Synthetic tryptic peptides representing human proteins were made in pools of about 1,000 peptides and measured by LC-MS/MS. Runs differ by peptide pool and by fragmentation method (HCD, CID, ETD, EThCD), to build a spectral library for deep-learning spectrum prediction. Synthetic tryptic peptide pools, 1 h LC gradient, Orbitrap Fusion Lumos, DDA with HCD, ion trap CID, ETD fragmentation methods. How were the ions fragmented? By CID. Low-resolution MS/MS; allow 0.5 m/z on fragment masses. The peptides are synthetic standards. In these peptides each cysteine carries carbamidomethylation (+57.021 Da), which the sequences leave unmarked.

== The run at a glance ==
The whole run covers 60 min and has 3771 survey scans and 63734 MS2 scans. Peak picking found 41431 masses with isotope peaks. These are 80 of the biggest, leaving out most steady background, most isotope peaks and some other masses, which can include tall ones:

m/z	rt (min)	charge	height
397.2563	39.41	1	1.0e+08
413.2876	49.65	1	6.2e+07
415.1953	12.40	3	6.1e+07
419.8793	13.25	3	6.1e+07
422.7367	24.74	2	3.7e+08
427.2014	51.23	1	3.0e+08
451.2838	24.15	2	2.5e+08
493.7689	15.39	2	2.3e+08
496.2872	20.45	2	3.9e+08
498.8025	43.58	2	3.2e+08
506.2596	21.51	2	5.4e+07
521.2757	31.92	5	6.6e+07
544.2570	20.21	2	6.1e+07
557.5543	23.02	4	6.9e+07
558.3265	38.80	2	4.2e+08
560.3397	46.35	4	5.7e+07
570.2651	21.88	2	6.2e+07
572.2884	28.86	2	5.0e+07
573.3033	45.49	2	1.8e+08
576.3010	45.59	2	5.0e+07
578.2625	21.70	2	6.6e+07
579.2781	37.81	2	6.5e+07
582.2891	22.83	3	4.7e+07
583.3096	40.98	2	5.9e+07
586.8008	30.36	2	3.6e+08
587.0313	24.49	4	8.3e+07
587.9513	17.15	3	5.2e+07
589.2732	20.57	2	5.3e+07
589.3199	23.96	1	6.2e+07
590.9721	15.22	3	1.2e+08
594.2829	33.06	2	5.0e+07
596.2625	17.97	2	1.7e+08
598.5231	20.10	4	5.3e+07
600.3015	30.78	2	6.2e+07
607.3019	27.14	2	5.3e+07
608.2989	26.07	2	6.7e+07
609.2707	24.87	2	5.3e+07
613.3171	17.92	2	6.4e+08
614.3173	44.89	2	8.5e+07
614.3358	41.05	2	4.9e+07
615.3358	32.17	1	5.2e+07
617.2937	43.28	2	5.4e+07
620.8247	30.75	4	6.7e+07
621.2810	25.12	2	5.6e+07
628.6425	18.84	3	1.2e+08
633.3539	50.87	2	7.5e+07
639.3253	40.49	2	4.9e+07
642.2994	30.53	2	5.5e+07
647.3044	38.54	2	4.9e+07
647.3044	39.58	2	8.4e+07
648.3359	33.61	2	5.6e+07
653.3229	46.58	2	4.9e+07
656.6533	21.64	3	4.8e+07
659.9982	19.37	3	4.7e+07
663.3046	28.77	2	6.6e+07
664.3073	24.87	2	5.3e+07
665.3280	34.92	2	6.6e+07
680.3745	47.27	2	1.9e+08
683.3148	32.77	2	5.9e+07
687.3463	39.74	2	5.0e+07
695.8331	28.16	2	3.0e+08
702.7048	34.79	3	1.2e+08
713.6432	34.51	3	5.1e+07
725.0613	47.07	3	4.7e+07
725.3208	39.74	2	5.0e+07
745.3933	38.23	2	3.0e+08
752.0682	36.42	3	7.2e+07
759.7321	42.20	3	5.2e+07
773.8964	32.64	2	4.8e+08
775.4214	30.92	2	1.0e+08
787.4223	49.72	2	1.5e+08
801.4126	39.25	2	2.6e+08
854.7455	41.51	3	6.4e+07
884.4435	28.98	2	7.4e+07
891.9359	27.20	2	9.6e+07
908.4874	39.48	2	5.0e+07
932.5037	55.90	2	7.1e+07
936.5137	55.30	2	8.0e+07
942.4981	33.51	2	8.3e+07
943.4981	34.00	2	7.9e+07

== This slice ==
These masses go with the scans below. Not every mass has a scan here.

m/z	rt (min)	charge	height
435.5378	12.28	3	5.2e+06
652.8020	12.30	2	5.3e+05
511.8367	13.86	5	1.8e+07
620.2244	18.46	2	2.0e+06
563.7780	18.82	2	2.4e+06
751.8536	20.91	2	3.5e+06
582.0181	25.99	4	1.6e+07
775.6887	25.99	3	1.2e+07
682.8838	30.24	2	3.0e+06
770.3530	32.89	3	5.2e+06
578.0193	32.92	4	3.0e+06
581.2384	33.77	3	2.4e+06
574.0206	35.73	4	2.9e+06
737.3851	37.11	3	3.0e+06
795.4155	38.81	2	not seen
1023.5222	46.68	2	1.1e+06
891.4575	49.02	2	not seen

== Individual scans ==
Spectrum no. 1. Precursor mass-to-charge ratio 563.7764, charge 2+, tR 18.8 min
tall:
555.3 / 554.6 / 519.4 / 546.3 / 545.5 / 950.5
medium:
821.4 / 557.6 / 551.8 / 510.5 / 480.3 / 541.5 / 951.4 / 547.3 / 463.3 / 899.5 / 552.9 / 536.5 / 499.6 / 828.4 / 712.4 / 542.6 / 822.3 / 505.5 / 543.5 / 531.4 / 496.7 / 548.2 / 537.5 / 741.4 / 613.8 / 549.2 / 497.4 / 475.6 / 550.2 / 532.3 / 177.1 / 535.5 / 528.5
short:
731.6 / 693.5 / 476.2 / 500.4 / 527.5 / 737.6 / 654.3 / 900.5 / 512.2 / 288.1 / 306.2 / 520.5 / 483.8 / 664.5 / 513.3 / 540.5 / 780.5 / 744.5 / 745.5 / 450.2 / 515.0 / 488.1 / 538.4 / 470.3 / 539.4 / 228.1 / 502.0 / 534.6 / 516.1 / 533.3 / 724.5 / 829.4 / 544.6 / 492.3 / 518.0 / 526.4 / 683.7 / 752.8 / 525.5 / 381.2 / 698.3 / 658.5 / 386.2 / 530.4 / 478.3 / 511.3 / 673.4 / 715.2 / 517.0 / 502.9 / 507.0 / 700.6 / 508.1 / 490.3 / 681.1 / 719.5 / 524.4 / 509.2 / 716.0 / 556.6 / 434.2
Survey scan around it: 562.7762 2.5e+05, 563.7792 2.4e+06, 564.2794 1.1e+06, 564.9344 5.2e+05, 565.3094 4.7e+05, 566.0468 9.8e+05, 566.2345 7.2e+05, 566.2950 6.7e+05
Peak assignments: 177.1 [y2+ +SA], 306.2 [y3+ +E], 434.2 [y4+ +Q], 741.4 [y7+ +GHL], 828.4 [y8+ +S], 899.5 [y9+ +A], 535.5 [y11++ +AV], 228.1 [b3+ +GAV], 386.2 [b5+ +AS], 821.4 [b9+], 950.5 [b10+ +E], 519.4 [b11++ +S], 288.1 [y3-H2O+], 554.6 [prec-H2O++], 822.3 [b9+ 13C], 829.4 [y8+ 13C], 900.5 [y9+ 13C], 951.4 [b10+ 13C]
ID: GAVASGHLQESA
Est. probability: 99%

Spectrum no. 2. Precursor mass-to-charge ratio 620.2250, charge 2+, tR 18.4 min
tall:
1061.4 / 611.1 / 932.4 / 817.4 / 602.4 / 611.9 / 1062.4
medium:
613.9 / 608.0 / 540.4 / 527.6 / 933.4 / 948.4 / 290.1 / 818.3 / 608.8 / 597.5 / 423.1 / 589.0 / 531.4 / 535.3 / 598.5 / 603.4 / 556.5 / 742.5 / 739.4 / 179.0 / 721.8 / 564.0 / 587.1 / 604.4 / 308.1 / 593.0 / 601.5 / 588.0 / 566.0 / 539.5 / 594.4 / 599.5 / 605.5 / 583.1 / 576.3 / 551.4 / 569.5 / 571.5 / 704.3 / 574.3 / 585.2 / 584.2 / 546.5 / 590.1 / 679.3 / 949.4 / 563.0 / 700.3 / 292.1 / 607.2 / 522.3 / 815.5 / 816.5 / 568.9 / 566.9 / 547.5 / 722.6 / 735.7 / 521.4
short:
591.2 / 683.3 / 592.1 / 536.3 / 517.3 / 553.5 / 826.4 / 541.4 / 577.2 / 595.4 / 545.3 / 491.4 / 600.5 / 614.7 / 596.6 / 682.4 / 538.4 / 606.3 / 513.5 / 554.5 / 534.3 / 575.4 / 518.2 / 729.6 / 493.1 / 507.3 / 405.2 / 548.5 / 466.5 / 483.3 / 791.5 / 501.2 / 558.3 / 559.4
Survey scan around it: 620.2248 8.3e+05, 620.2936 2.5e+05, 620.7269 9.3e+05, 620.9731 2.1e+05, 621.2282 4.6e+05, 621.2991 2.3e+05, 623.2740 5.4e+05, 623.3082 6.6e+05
Peak assignments: 179.0 [y1+ +C], 308.1 [y2+ +E], 423.1 [y3+ +D], 948.4 [y7+], 292.1 [b2+ +YQ], 704.3 [b5+ +CHD], 817.4 [b6+ +I], 932.4 [b7+ +D], 1061.4 [b8+ +E], 290.1 [y2-H2O+], 405.2 [y3-H2O+], 611.1 [prec-H2O++], 818.3 [b6+ 13C], 933.4 [b7+ 13C], 949.4 [y7+ 13C], 1062.4 [b8+ 13C]
ID: YQCHDIDEC
Est. probability: 99%

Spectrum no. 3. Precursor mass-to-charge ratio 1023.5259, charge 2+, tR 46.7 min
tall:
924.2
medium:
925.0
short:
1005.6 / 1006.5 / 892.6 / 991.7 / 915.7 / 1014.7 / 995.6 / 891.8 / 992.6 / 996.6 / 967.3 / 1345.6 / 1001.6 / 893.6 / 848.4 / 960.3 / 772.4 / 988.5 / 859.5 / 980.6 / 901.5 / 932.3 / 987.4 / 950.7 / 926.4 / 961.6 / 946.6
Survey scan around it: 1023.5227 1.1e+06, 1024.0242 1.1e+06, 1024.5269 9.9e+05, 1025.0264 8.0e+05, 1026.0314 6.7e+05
Peak assignments: 1014.7 [prec-H2O++]
ID: GAPSRAVAGASAMFAGLQDLGV
Est. probability: 60%
Other candidates: something unlisted, probability 40%

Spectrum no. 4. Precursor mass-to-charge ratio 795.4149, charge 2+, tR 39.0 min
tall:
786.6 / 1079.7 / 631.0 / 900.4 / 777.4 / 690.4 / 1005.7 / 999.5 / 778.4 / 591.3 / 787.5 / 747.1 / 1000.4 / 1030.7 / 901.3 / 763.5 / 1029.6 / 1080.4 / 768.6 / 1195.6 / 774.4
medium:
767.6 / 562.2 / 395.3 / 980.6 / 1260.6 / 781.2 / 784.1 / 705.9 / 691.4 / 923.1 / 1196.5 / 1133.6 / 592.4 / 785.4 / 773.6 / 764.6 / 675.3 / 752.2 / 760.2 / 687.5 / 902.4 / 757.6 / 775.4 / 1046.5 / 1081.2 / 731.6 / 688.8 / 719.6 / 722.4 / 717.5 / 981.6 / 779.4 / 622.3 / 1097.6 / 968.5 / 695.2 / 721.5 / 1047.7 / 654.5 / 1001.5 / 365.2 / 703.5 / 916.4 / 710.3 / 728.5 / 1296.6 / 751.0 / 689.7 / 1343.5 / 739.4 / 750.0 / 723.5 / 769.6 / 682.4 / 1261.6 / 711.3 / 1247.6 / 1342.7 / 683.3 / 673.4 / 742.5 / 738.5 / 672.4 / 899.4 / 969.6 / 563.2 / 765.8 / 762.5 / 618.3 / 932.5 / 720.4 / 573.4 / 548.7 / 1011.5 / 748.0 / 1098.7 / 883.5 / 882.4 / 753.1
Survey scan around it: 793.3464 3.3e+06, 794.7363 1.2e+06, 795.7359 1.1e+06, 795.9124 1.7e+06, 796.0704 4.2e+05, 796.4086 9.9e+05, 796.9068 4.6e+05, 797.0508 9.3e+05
Peak assignments: 395.3 [y3+ +FTK], 591.3 [y5+ +PV], 690.4 [y6+ +V], 968.5 [y8+ +YD], 1097.6 [y9+ +E], 1296.6 [y11+ +AQ], 747.1 [y13++ +PV], 365.2 [b4+], 622.3 [b6+ +QE], 785.4 [b7+ +Y], 900.4 [b8+ +D], 999.5 [b9+ +V], 1195.6 [b11+ +PV], 1342.7 [b12+ +F], 573.4 [y5-H2O+], 672.4 [y6-H2O+], 673.4 [y6-NH3+], 786.6 [prec-H2O++], 592.4 [y5+ 13C], 691.4 [y6+ 13C], 901.3 [b8+ 13C], 969.6 [y8+ 13C], 1000.4 [b9+ 13C], 1098.7 [y9+ 13C], 1196.5 [b11+ 13C]
ID: PPVAQEYDVPVFTK
Est. probability: 99%

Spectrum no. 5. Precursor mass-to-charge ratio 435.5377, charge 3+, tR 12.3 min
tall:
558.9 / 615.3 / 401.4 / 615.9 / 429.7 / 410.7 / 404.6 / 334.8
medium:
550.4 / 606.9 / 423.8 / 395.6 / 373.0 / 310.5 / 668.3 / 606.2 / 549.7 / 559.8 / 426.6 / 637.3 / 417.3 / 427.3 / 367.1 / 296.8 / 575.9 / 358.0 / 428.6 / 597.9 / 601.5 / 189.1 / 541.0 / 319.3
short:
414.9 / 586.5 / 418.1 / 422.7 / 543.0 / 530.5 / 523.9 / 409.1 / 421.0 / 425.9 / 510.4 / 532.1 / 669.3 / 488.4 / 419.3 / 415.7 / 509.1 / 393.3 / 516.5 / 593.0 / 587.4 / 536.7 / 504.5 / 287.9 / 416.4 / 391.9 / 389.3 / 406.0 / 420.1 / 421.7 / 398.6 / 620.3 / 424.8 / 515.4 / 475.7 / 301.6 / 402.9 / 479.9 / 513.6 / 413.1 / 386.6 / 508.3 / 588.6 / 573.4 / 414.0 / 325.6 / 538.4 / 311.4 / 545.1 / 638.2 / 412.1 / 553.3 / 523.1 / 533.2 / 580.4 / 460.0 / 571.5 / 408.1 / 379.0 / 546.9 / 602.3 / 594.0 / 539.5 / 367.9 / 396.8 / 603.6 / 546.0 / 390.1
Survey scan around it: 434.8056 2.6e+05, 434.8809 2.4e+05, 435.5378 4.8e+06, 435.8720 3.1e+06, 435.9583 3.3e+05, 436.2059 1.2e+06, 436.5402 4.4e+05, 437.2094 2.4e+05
Peak assignments: 189.1 [y2+ +LG], 668.3 [y7+], 334.8 [y7++], 575.9 [y12++], 637.3 [b7+], 319.3 [b7++], 558.9 [b12++], 373.0 [b12+++], 615.3 [b13++ +L], 549.7 [b12-H2O++], 606.2 [b13-H2O++], 429.7 [prec-H2O+++], 638.2 [b7+ 13C], 669.3 [y7+ 13C]
ID: GPSHSGNPSHGTLG
Est. probability: 99%

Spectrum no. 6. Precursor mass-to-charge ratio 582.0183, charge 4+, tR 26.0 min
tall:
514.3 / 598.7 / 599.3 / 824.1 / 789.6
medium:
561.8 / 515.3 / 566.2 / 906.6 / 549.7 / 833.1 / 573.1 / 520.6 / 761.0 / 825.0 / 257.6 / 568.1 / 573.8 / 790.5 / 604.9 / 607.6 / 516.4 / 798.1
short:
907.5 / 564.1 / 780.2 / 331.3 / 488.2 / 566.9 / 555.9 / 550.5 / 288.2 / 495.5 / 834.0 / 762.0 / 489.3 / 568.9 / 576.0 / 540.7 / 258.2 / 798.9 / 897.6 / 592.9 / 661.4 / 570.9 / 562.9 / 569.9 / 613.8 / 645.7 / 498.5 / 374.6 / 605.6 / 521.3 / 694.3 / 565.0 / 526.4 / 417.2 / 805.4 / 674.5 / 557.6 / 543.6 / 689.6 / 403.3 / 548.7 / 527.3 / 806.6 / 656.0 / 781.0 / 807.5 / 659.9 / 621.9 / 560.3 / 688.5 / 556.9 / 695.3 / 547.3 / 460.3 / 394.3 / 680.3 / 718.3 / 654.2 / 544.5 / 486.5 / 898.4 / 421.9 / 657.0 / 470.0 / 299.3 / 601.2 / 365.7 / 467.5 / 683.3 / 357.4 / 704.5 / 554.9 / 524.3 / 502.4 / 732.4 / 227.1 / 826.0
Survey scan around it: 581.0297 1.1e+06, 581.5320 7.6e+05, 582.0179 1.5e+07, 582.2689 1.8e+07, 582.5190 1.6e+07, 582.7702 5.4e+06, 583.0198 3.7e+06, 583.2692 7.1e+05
Peak assignments: 288.2 [y2+ +IR], 417.2 [y3+ +E], 514.3 [y4+ +P], 257.6 [y4++], 661.4 [y5+ +M[Oxidation]], 805.4 [y7+ +GS], 488.2 [b4+], 761.0 [b13++], 789.6 [b14++ +G], 833.1 [b15++ +S], 906.6 [b16++ +M[Oxidation]], 604.9 [b16+++], 798.1 [y14-H2O++], 568.1 [b5-NH3+], 824.1 [b15-H2O++], 515.3 [y4+ 13C], 568.9 [b5-NH3+ 13C]
ID: DKEDPQEM[Oxidation]PHSPLGSM[Oxidation]PEIR
Est. probability: 99%

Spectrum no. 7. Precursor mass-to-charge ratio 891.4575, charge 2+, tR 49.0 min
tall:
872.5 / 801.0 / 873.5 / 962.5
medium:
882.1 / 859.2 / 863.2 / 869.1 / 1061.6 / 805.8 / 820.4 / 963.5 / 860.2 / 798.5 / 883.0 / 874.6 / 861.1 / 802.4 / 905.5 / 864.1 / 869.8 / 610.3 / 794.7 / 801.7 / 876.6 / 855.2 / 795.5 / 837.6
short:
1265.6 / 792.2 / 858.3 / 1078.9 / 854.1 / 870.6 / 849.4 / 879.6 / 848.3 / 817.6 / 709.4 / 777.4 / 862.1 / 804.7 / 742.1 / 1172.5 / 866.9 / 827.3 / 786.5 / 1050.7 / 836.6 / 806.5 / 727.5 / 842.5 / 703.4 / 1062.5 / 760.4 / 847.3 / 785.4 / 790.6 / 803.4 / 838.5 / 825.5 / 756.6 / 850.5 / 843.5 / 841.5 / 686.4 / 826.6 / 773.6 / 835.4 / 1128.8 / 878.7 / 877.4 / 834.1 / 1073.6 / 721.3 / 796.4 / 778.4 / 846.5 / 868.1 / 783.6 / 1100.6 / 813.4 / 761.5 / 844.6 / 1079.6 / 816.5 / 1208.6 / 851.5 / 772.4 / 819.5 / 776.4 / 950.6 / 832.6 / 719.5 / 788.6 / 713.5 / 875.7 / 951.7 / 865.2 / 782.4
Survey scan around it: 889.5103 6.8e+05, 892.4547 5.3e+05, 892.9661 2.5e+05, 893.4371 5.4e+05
Peak assignments: 610.3 [y5+], 709.4 [y6+ +V], 905.5 [y8+ +PV], 962.5 [y9+ +G], 1061.6 [y10+ +V], 1208.6 [y11+ +F], 1265.6 [y12+ +G], 798.5 [y15++ +LGC], 721.3 [b7+], 820.4 [b8+ +V], 1073.6 [b11+ +GPV], 1172.5 [b12+ +V], 703.4 [b7-H2O+], 802.4 [b8-H2O+], 803.4 [b8-H2O+ 13C], 963.5 [y9+ 13C], 1062.5 [y10+ 13C]
ID: VSLGCGFVGPVVGGWYK
Est. probability: 99%

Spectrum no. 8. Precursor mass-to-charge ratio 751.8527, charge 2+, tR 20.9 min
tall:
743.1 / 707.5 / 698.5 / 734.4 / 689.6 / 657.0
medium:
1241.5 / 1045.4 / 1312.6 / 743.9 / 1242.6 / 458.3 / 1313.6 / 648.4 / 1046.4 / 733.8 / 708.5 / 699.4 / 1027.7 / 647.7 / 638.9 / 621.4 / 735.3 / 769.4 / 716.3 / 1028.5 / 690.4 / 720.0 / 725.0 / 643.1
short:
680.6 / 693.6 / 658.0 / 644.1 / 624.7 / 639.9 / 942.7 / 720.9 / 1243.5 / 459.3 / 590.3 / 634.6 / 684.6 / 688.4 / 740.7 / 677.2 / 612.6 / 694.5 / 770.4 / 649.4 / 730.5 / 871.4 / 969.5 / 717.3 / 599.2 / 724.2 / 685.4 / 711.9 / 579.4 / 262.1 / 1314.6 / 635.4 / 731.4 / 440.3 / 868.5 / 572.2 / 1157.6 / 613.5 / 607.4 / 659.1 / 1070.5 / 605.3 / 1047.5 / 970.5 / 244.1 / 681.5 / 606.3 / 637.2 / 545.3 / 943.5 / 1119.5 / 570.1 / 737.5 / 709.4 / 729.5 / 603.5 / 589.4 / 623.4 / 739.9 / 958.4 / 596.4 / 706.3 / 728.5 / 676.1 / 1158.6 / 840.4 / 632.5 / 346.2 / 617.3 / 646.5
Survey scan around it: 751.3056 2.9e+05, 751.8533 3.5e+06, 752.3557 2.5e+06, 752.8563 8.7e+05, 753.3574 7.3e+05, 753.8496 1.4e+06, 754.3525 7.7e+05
Peak assignments: 262.1 [y3+ +ATA], 458.3 [y5+ +PV], 545.3 [y6+ +S], 769.4 [y8+ +HS], 868.5 [y9+ +V], 969.5 [y10+ +T], 1070.5 [y11+ +T], 1157.6 [y12+ +S], 346.2 [b3+ +SEE], 734.4 [b7+], 871.4 [b8+ +H], 958.4 [b9+ +S], 1045.4 [b10+ +S], 1241.5 [b12+ +PV], 621.4 [b12++], 1312.6 [b13+ +A], 657.0 [b13++], 707.5 [b14++ +T], 244.1 [y3-H2O+], 440.3 [y5-H2O+], 617.3 [b6-H2O+], 716.3 [b7-H2O+], 706.3 [a7+], 743.1 [prec-H2O++], 459.3 [y5+ 13C], 717.3 [b7-H2O+ 13C], 735.3 [b7+ 13C], 770.4 [y8+ 13C], 970.5 [y10+ 13C], 1046.4 [b10+ 13C], 1158.6 [y12+ 13C], 1242.6 [b12+ 13C], 1313.6 [b13+ 13C]
ID: SEESTTVHSSPVATA
Est. probability: 99%

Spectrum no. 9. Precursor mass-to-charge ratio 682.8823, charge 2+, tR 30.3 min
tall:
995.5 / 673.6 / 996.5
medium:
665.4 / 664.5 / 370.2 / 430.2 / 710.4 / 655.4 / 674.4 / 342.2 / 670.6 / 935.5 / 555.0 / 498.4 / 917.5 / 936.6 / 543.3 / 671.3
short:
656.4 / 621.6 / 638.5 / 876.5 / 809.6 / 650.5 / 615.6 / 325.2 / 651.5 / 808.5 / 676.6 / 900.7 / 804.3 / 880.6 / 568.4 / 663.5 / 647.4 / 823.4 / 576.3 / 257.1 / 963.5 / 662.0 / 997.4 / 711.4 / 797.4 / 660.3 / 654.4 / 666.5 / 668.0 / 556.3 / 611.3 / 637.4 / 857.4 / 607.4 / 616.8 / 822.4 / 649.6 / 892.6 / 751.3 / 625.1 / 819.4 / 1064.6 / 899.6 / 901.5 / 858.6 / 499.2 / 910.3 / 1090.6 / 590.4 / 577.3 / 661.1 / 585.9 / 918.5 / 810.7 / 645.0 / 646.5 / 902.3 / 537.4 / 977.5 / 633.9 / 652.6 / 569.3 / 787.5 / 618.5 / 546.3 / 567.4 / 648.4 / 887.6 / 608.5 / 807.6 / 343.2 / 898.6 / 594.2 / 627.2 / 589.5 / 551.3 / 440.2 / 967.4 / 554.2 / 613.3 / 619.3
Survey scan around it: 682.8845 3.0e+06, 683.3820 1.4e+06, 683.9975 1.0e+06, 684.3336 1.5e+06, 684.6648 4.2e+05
Peak assignments: 556.3 [y6+], 613.3 [y7+ +G], 710.4 [y8+ +P], 797.4 [y9+ +S], 898.6 [y10+ +T], 995.5 [y11+ +P], 498.4 [y11++], 555.0 [y12++ +L], 370.2 [b5+], 568.4 [b7+ +PT], 655.4 [b8+ +S], 809.6 [b10+ +PG], 342.2 [a5+], 673.6 [prec-H2O++], 656.4 [b8+ 13C], 711.4 [y8+ 13C], 810.7 [b10+ 13C], 996.5 [y11+ 13C]
ID: AGGALPTSPGPALGAK
Est. probability: 99%

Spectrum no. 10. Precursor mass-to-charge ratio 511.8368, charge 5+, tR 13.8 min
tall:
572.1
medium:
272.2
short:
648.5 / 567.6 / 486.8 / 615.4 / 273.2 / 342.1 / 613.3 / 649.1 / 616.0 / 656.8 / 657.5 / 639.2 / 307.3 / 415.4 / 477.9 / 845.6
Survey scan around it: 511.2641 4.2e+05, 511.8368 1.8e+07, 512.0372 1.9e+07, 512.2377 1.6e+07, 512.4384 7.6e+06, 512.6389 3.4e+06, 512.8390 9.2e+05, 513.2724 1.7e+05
Peak assignments: 272.2 [y2+ +PR], 613.3 [y5+ +PED], 656.8 [b12++], 615.4 [b16+++]
ID: HSNQKPSETSTDEHQHVPEDPR
Est. probability: 60%
Other candidates: something unlisted, probability 40%

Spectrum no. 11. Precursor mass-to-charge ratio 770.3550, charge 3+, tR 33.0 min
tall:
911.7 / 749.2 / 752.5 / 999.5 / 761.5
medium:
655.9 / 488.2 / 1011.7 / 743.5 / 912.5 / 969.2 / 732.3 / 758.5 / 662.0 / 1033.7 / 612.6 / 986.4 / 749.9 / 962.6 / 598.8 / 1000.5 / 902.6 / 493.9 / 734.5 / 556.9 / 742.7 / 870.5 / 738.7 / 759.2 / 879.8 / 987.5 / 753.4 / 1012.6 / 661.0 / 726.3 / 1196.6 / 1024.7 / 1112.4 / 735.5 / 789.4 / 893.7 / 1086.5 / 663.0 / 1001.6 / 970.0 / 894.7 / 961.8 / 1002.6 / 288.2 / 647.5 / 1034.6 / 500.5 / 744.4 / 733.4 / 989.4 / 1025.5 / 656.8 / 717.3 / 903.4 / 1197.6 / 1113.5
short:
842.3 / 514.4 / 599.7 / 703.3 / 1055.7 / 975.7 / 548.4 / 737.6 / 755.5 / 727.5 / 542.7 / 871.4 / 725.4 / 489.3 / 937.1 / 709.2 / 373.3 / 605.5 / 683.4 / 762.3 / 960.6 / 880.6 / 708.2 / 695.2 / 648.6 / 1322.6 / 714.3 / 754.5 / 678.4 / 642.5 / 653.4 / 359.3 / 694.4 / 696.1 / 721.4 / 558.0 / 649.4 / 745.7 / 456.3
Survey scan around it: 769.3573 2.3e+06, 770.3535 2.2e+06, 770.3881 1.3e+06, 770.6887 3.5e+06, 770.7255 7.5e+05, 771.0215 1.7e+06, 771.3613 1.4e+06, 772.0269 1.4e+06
Against scan 6, this peptide measures about 16.00 Da lighter. The peaks in common include that scan's b4+, y2+ and y4+.
Peak assignments: 288.2 [y2+ +IR], 514.4 [y4+ +PE], 732.3 [y6+ +SM], 999.5 [y9+ +PLG], 500.5 [y9++], 661.0 [y12++ +PHS], 734.5 [y13++ +M[Oxidation]], 911.7 [y16++ +PQE], 969.2 [y17++ +D], 1033.7 [y18++ +E], 373.3 [b3+ +DKE], 488.2 [b4+ +D], 842.3 [b7+ +PQE], 989.4 [b8+ +M[Oxidation]], 655.9 [b11++ +PHS], 1011.7 [b18++], 714.3 [y6-H2O+], 612.6 [y11++ or b10++], 789.4 [y7+ or b14++], 902.6 [y8+ or y16-H2O++], 1086.5 [y10+ or b9+], 489.3 [b4+ 13C], 733.4 [y6+ 13C], 1000.5 [y9+ 13C]
ID: DKEDPQEM[Oxidation]PHSPLGSMPEIR
Est. probability: 99%

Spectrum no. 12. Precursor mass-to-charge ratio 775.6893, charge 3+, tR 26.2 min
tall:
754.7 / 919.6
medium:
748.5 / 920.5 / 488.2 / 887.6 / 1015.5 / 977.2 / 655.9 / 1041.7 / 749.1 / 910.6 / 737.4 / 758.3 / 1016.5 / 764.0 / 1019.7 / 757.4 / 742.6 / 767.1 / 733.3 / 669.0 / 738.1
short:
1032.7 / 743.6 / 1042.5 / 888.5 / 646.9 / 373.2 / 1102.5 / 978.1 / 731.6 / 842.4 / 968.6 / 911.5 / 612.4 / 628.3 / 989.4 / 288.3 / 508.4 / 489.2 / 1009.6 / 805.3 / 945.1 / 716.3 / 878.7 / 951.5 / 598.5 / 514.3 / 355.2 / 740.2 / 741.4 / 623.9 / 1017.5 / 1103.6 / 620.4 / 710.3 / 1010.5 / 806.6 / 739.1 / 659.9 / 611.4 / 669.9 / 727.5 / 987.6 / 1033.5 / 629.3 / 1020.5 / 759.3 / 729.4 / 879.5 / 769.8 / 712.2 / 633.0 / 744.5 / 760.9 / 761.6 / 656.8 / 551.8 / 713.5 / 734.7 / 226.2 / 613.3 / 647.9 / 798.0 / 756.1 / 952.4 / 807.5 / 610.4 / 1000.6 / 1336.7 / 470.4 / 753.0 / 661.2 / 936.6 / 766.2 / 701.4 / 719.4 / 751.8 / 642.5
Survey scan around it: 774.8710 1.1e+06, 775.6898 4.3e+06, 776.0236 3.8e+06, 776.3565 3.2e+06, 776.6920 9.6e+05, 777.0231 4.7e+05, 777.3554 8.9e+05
Same neutral mass as scan 6, at another charge and at about the same time. Shared peaks include that scan's b4+, y2+, y4+, y5+ and y7+.
Peak assignments: 288.3 [y2+ +IR], 514.3 [y4+ +PE], 661.2 [y5+ +M[Oxidation]], 748.5 [y6+ +S], 805.3 [y7+ +G], 1015.5 [y9+ +PL], 1102.5 [y10+ +S], 551.8 [y10++], 620.4 [y11++ +H], 1336.7 [y12+ +P], 669.0 [y12++], 742.6 [y13++ +M[Oxidation]], 919.6 [y16++ +PQE], 977.2 [y17++ +D], 1041.7 [y18++ +E], 737.4 [y19+++ +K], 373.2 [b3+ +DKE], 488.2 [b4+ +D], 842.4 [b7+ +PQE], 989.4 [b8+ +M[Oxidation]], 655.9 [b11++ +PHS], 1019.7 [b18++], 733.3 [y13-H2O++], 910.6 [y16-H2O++], 489.2 [b4+ 13C], 1016.5 [y9+ 13C], 1103.6 [y10+ 13C]
ID: DKEDPQEM[Oxidation]PHSPLGSM[Oxidation]PEIR
Est. probability: 99%

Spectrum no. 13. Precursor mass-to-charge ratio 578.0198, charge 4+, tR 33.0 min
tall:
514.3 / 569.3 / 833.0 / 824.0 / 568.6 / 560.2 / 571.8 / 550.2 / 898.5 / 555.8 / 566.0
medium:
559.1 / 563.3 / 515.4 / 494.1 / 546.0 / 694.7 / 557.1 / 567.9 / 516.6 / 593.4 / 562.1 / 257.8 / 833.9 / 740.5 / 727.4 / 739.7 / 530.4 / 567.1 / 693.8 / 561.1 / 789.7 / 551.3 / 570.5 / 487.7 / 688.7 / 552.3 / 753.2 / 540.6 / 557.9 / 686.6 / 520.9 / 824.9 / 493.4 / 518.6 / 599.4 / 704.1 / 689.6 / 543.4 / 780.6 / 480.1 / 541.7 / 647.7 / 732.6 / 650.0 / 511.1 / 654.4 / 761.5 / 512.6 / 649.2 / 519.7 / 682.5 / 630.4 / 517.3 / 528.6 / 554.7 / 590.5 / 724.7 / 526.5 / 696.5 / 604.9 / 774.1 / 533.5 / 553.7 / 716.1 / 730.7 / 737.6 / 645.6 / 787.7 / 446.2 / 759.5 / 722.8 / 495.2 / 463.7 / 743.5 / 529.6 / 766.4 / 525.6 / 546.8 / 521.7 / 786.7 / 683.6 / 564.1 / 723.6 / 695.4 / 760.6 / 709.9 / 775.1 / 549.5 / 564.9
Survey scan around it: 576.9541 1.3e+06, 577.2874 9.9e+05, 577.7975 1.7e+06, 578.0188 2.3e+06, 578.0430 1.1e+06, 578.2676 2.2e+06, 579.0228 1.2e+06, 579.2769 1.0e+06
Relative to scan 6, this peptide measures about 15.99 Da lighter. The peaks in common include scan 6's b15++ and y4+. Moved by the same mass, divided by the ion's charge: scan 6's b16++ to 898.5.
Peak assignments: 514.3 [y4+], 833.0 [b15++], 555.8 [b15+++], 898.5 [b16++ +M], 824.0 [b15-H2O++], 515.4 [y4+ 13C]
ID: DKEDPQEM[Oxidation]PHSPLGSMPEIR
Est. probability: 85%
Other candidates: something unlisted, probability 15%

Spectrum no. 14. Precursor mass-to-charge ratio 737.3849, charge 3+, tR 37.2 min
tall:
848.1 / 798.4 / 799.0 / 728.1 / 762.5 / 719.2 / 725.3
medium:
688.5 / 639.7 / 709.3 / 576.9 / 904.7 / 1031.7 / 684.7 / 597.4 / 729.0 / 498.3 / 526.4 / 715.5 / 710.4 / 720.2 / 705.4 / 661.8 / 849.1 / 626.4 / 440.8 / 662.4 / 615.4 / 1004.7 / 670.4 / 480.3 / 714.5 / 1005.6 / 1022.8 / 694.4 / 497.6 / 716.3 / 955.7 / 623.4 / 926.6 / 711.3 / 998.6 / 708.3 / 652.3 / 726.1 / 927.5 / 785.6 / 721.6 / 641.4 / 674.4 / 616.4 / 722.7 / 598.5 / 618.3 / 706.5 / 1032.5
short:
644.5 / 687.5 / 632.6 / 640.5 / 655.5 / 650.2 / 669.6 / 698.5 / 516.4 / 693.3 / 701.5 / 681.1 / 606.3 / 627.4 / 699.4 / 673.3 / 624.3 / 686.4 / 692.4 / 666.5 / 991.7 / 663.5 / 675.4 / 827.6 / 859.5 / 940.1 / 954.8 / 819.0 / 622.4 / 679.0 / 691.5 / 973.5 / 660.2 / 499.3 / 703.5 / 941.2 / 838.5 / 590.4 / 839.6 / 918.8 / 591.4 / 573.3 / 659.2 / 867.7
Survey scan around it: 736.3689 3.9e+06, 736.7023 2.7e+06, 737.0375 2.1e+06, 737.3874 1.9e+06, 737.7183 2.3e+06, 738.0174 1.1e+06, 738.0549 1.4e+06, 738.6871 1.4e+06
Peak assignments: -
ID: not identified

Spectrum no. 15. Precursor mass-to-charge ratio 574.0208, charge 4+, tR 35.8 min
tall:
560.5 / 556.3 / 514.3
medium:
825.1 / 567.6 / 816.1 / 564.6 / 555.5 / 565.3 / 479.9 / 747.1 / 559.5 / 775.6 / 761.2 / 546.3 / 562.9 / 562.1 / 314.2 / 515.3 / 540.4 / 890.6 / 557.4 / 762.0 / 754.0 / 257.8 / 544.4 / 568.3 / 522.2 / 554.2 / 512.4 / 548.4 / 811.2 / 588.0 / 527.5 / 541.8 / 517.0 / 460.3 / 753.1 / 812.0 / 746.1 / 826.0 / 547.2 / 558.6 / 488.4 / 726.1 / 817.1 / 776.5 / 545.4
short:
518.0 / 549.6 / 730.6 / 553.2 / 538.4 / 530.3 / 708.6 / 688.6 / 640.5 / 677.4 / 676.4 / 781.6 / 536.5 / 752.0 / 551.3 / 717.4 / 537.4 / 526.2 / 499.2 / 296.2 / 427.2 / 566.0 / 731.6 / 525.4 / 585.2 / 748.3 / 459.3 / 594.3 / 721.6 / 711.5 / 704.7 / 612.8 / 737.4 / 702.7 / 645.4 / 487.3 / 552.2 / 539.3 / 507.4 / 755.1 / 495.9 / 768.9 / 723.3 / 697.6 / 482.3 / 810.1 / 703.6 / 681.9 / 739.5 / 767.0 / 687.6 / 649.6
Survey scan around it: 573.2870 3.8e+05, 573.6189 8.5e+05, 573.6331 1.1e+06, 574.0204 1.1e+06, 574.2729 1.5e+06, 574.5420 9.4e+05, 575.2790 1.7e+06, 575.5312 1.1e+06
Against scan 13, the neutral mass is about 16.00 Da lighter. The peaks in common include that scan's y4+. Moved by the same mass, divided by the ion's charge: that scan's b15++ to 825.1, b16++ to 890.6.
Peak assignments: 514.3 [y4+], 645.4 [y5+ +M], 488.4 [b4+], 585.2 [b5+ +P], 753.1 [b13++], 825.1 [b15++ +GS], 890.6 [b16++ +M], 515.3 [y4+ 13C]
ID: DKEDPQEMPHSPLGSMPEIR
Est. probability: 95%

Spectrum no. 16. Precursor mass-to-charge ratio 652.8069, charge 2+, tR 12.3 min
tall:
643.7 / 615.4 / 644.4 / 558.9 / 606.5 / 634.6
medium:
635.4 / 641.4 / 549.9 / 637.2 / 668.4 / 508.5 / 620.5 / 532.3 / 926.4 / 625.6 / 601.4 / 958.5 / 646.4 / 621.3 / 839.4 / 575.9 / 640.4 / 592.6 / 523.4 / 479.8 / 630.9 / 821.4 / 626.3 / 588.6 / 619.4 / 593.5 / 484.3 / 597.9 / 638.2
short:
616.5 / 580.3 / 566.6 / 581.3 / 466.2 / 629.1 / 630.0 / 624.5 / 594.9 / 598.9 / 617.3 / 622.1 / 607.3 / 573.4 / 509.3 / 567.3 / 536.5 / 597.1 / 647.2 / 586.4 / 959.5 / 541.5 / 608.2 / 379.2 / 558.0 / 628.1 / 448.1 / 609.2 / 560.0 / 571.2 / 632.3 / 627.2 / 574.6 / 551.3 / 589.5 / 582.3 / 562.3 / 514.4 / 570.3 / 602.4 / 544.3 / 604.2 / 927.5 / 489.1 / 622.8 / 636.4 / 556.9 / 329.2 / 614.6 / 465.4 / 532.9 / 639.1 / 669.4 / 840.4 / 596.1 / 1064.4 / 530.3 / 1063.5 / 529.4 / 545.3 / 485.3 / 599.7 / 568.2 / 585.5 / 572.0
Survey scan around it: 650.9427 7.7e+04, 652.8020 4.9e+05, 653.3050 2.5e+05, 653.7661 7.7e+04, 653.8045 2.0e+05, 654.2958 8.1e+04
The same neutral mass as scan 5, in a different charge state and at about the same time. Recurring here: scan 5's b7+, b12++, y7+ and y12++.
Peak assignments: 484.3 [y5+], 668.4 [y7+ +PS], 839.4 [y9+ +GN], 926.4 [y10+ +S], 1063.5 [y11+ +H], 532.3 [y11++], 575.9 [y12++ +S], 379.2 [b4+], 637.2 [b7+ +SGN], 958.5 [b10+ +PSH], 479.8 [b10++], 508.5 [b11++ +G], 558.9 [b12++ +T], 329.2 [y4-H2O+], 448.1 [b5-H2O+], 523.4 [b6+ or y11-H2O++], 615.4 [b13++ or y13-H2O++], 821.4 [b9+ or y9-H2O+], 643.7 [prec-H2O++], 485.3 [y5+ 13C], 638.2 [b7+ 13C], 669.4 [y7+ 13C], 840.4 [y9+ 13C], 927.5 [y10+ 13C], 959.5 [b10+ 13C]
ID: GPSHSGNPSHGTLG
Est. probability: 90%

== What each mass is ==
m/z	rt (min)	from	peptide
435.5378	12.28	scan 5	GPSHSGNPSHGTLG
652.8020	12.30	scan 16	GPSHSGNPSHGTLG
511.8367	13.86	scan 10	HSNQKPSETSTDEHQHVPEDPR (uncertain)
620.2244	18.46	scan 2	YQCHDIDEC
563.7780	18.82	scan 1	GAVASGHLQESA
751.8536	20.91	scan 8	SEESTTVHSSPVATA
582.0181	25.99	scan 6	DKEDPQEM[Oxidation]PHSPLGSM[Oxidation]PEIR
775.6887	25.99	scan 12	DKEDPQEM[Oxidation]PHSPLGSM[Oxidation]PEIR
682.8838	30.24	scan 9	AGGALPTSPGPALGAK
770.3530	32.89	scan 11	DKEDPQEM[Oxidation]PHSPLGSMPEIR
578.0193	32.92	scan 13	DKEDPQEM[Oxidation]PHSPLGSMPEIR
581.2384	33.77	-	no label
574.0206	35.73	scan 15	DKEDPQEMPHSPLGSMPEIR
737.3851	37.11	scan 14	no label
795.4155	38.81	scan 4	PPVAQEYDVPVFTK
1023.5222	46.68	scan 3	GAPSRAVAGASAMFAGLQDLGV (uncertain)
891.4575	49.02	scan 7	VSLGCGFVGPVVGGWYK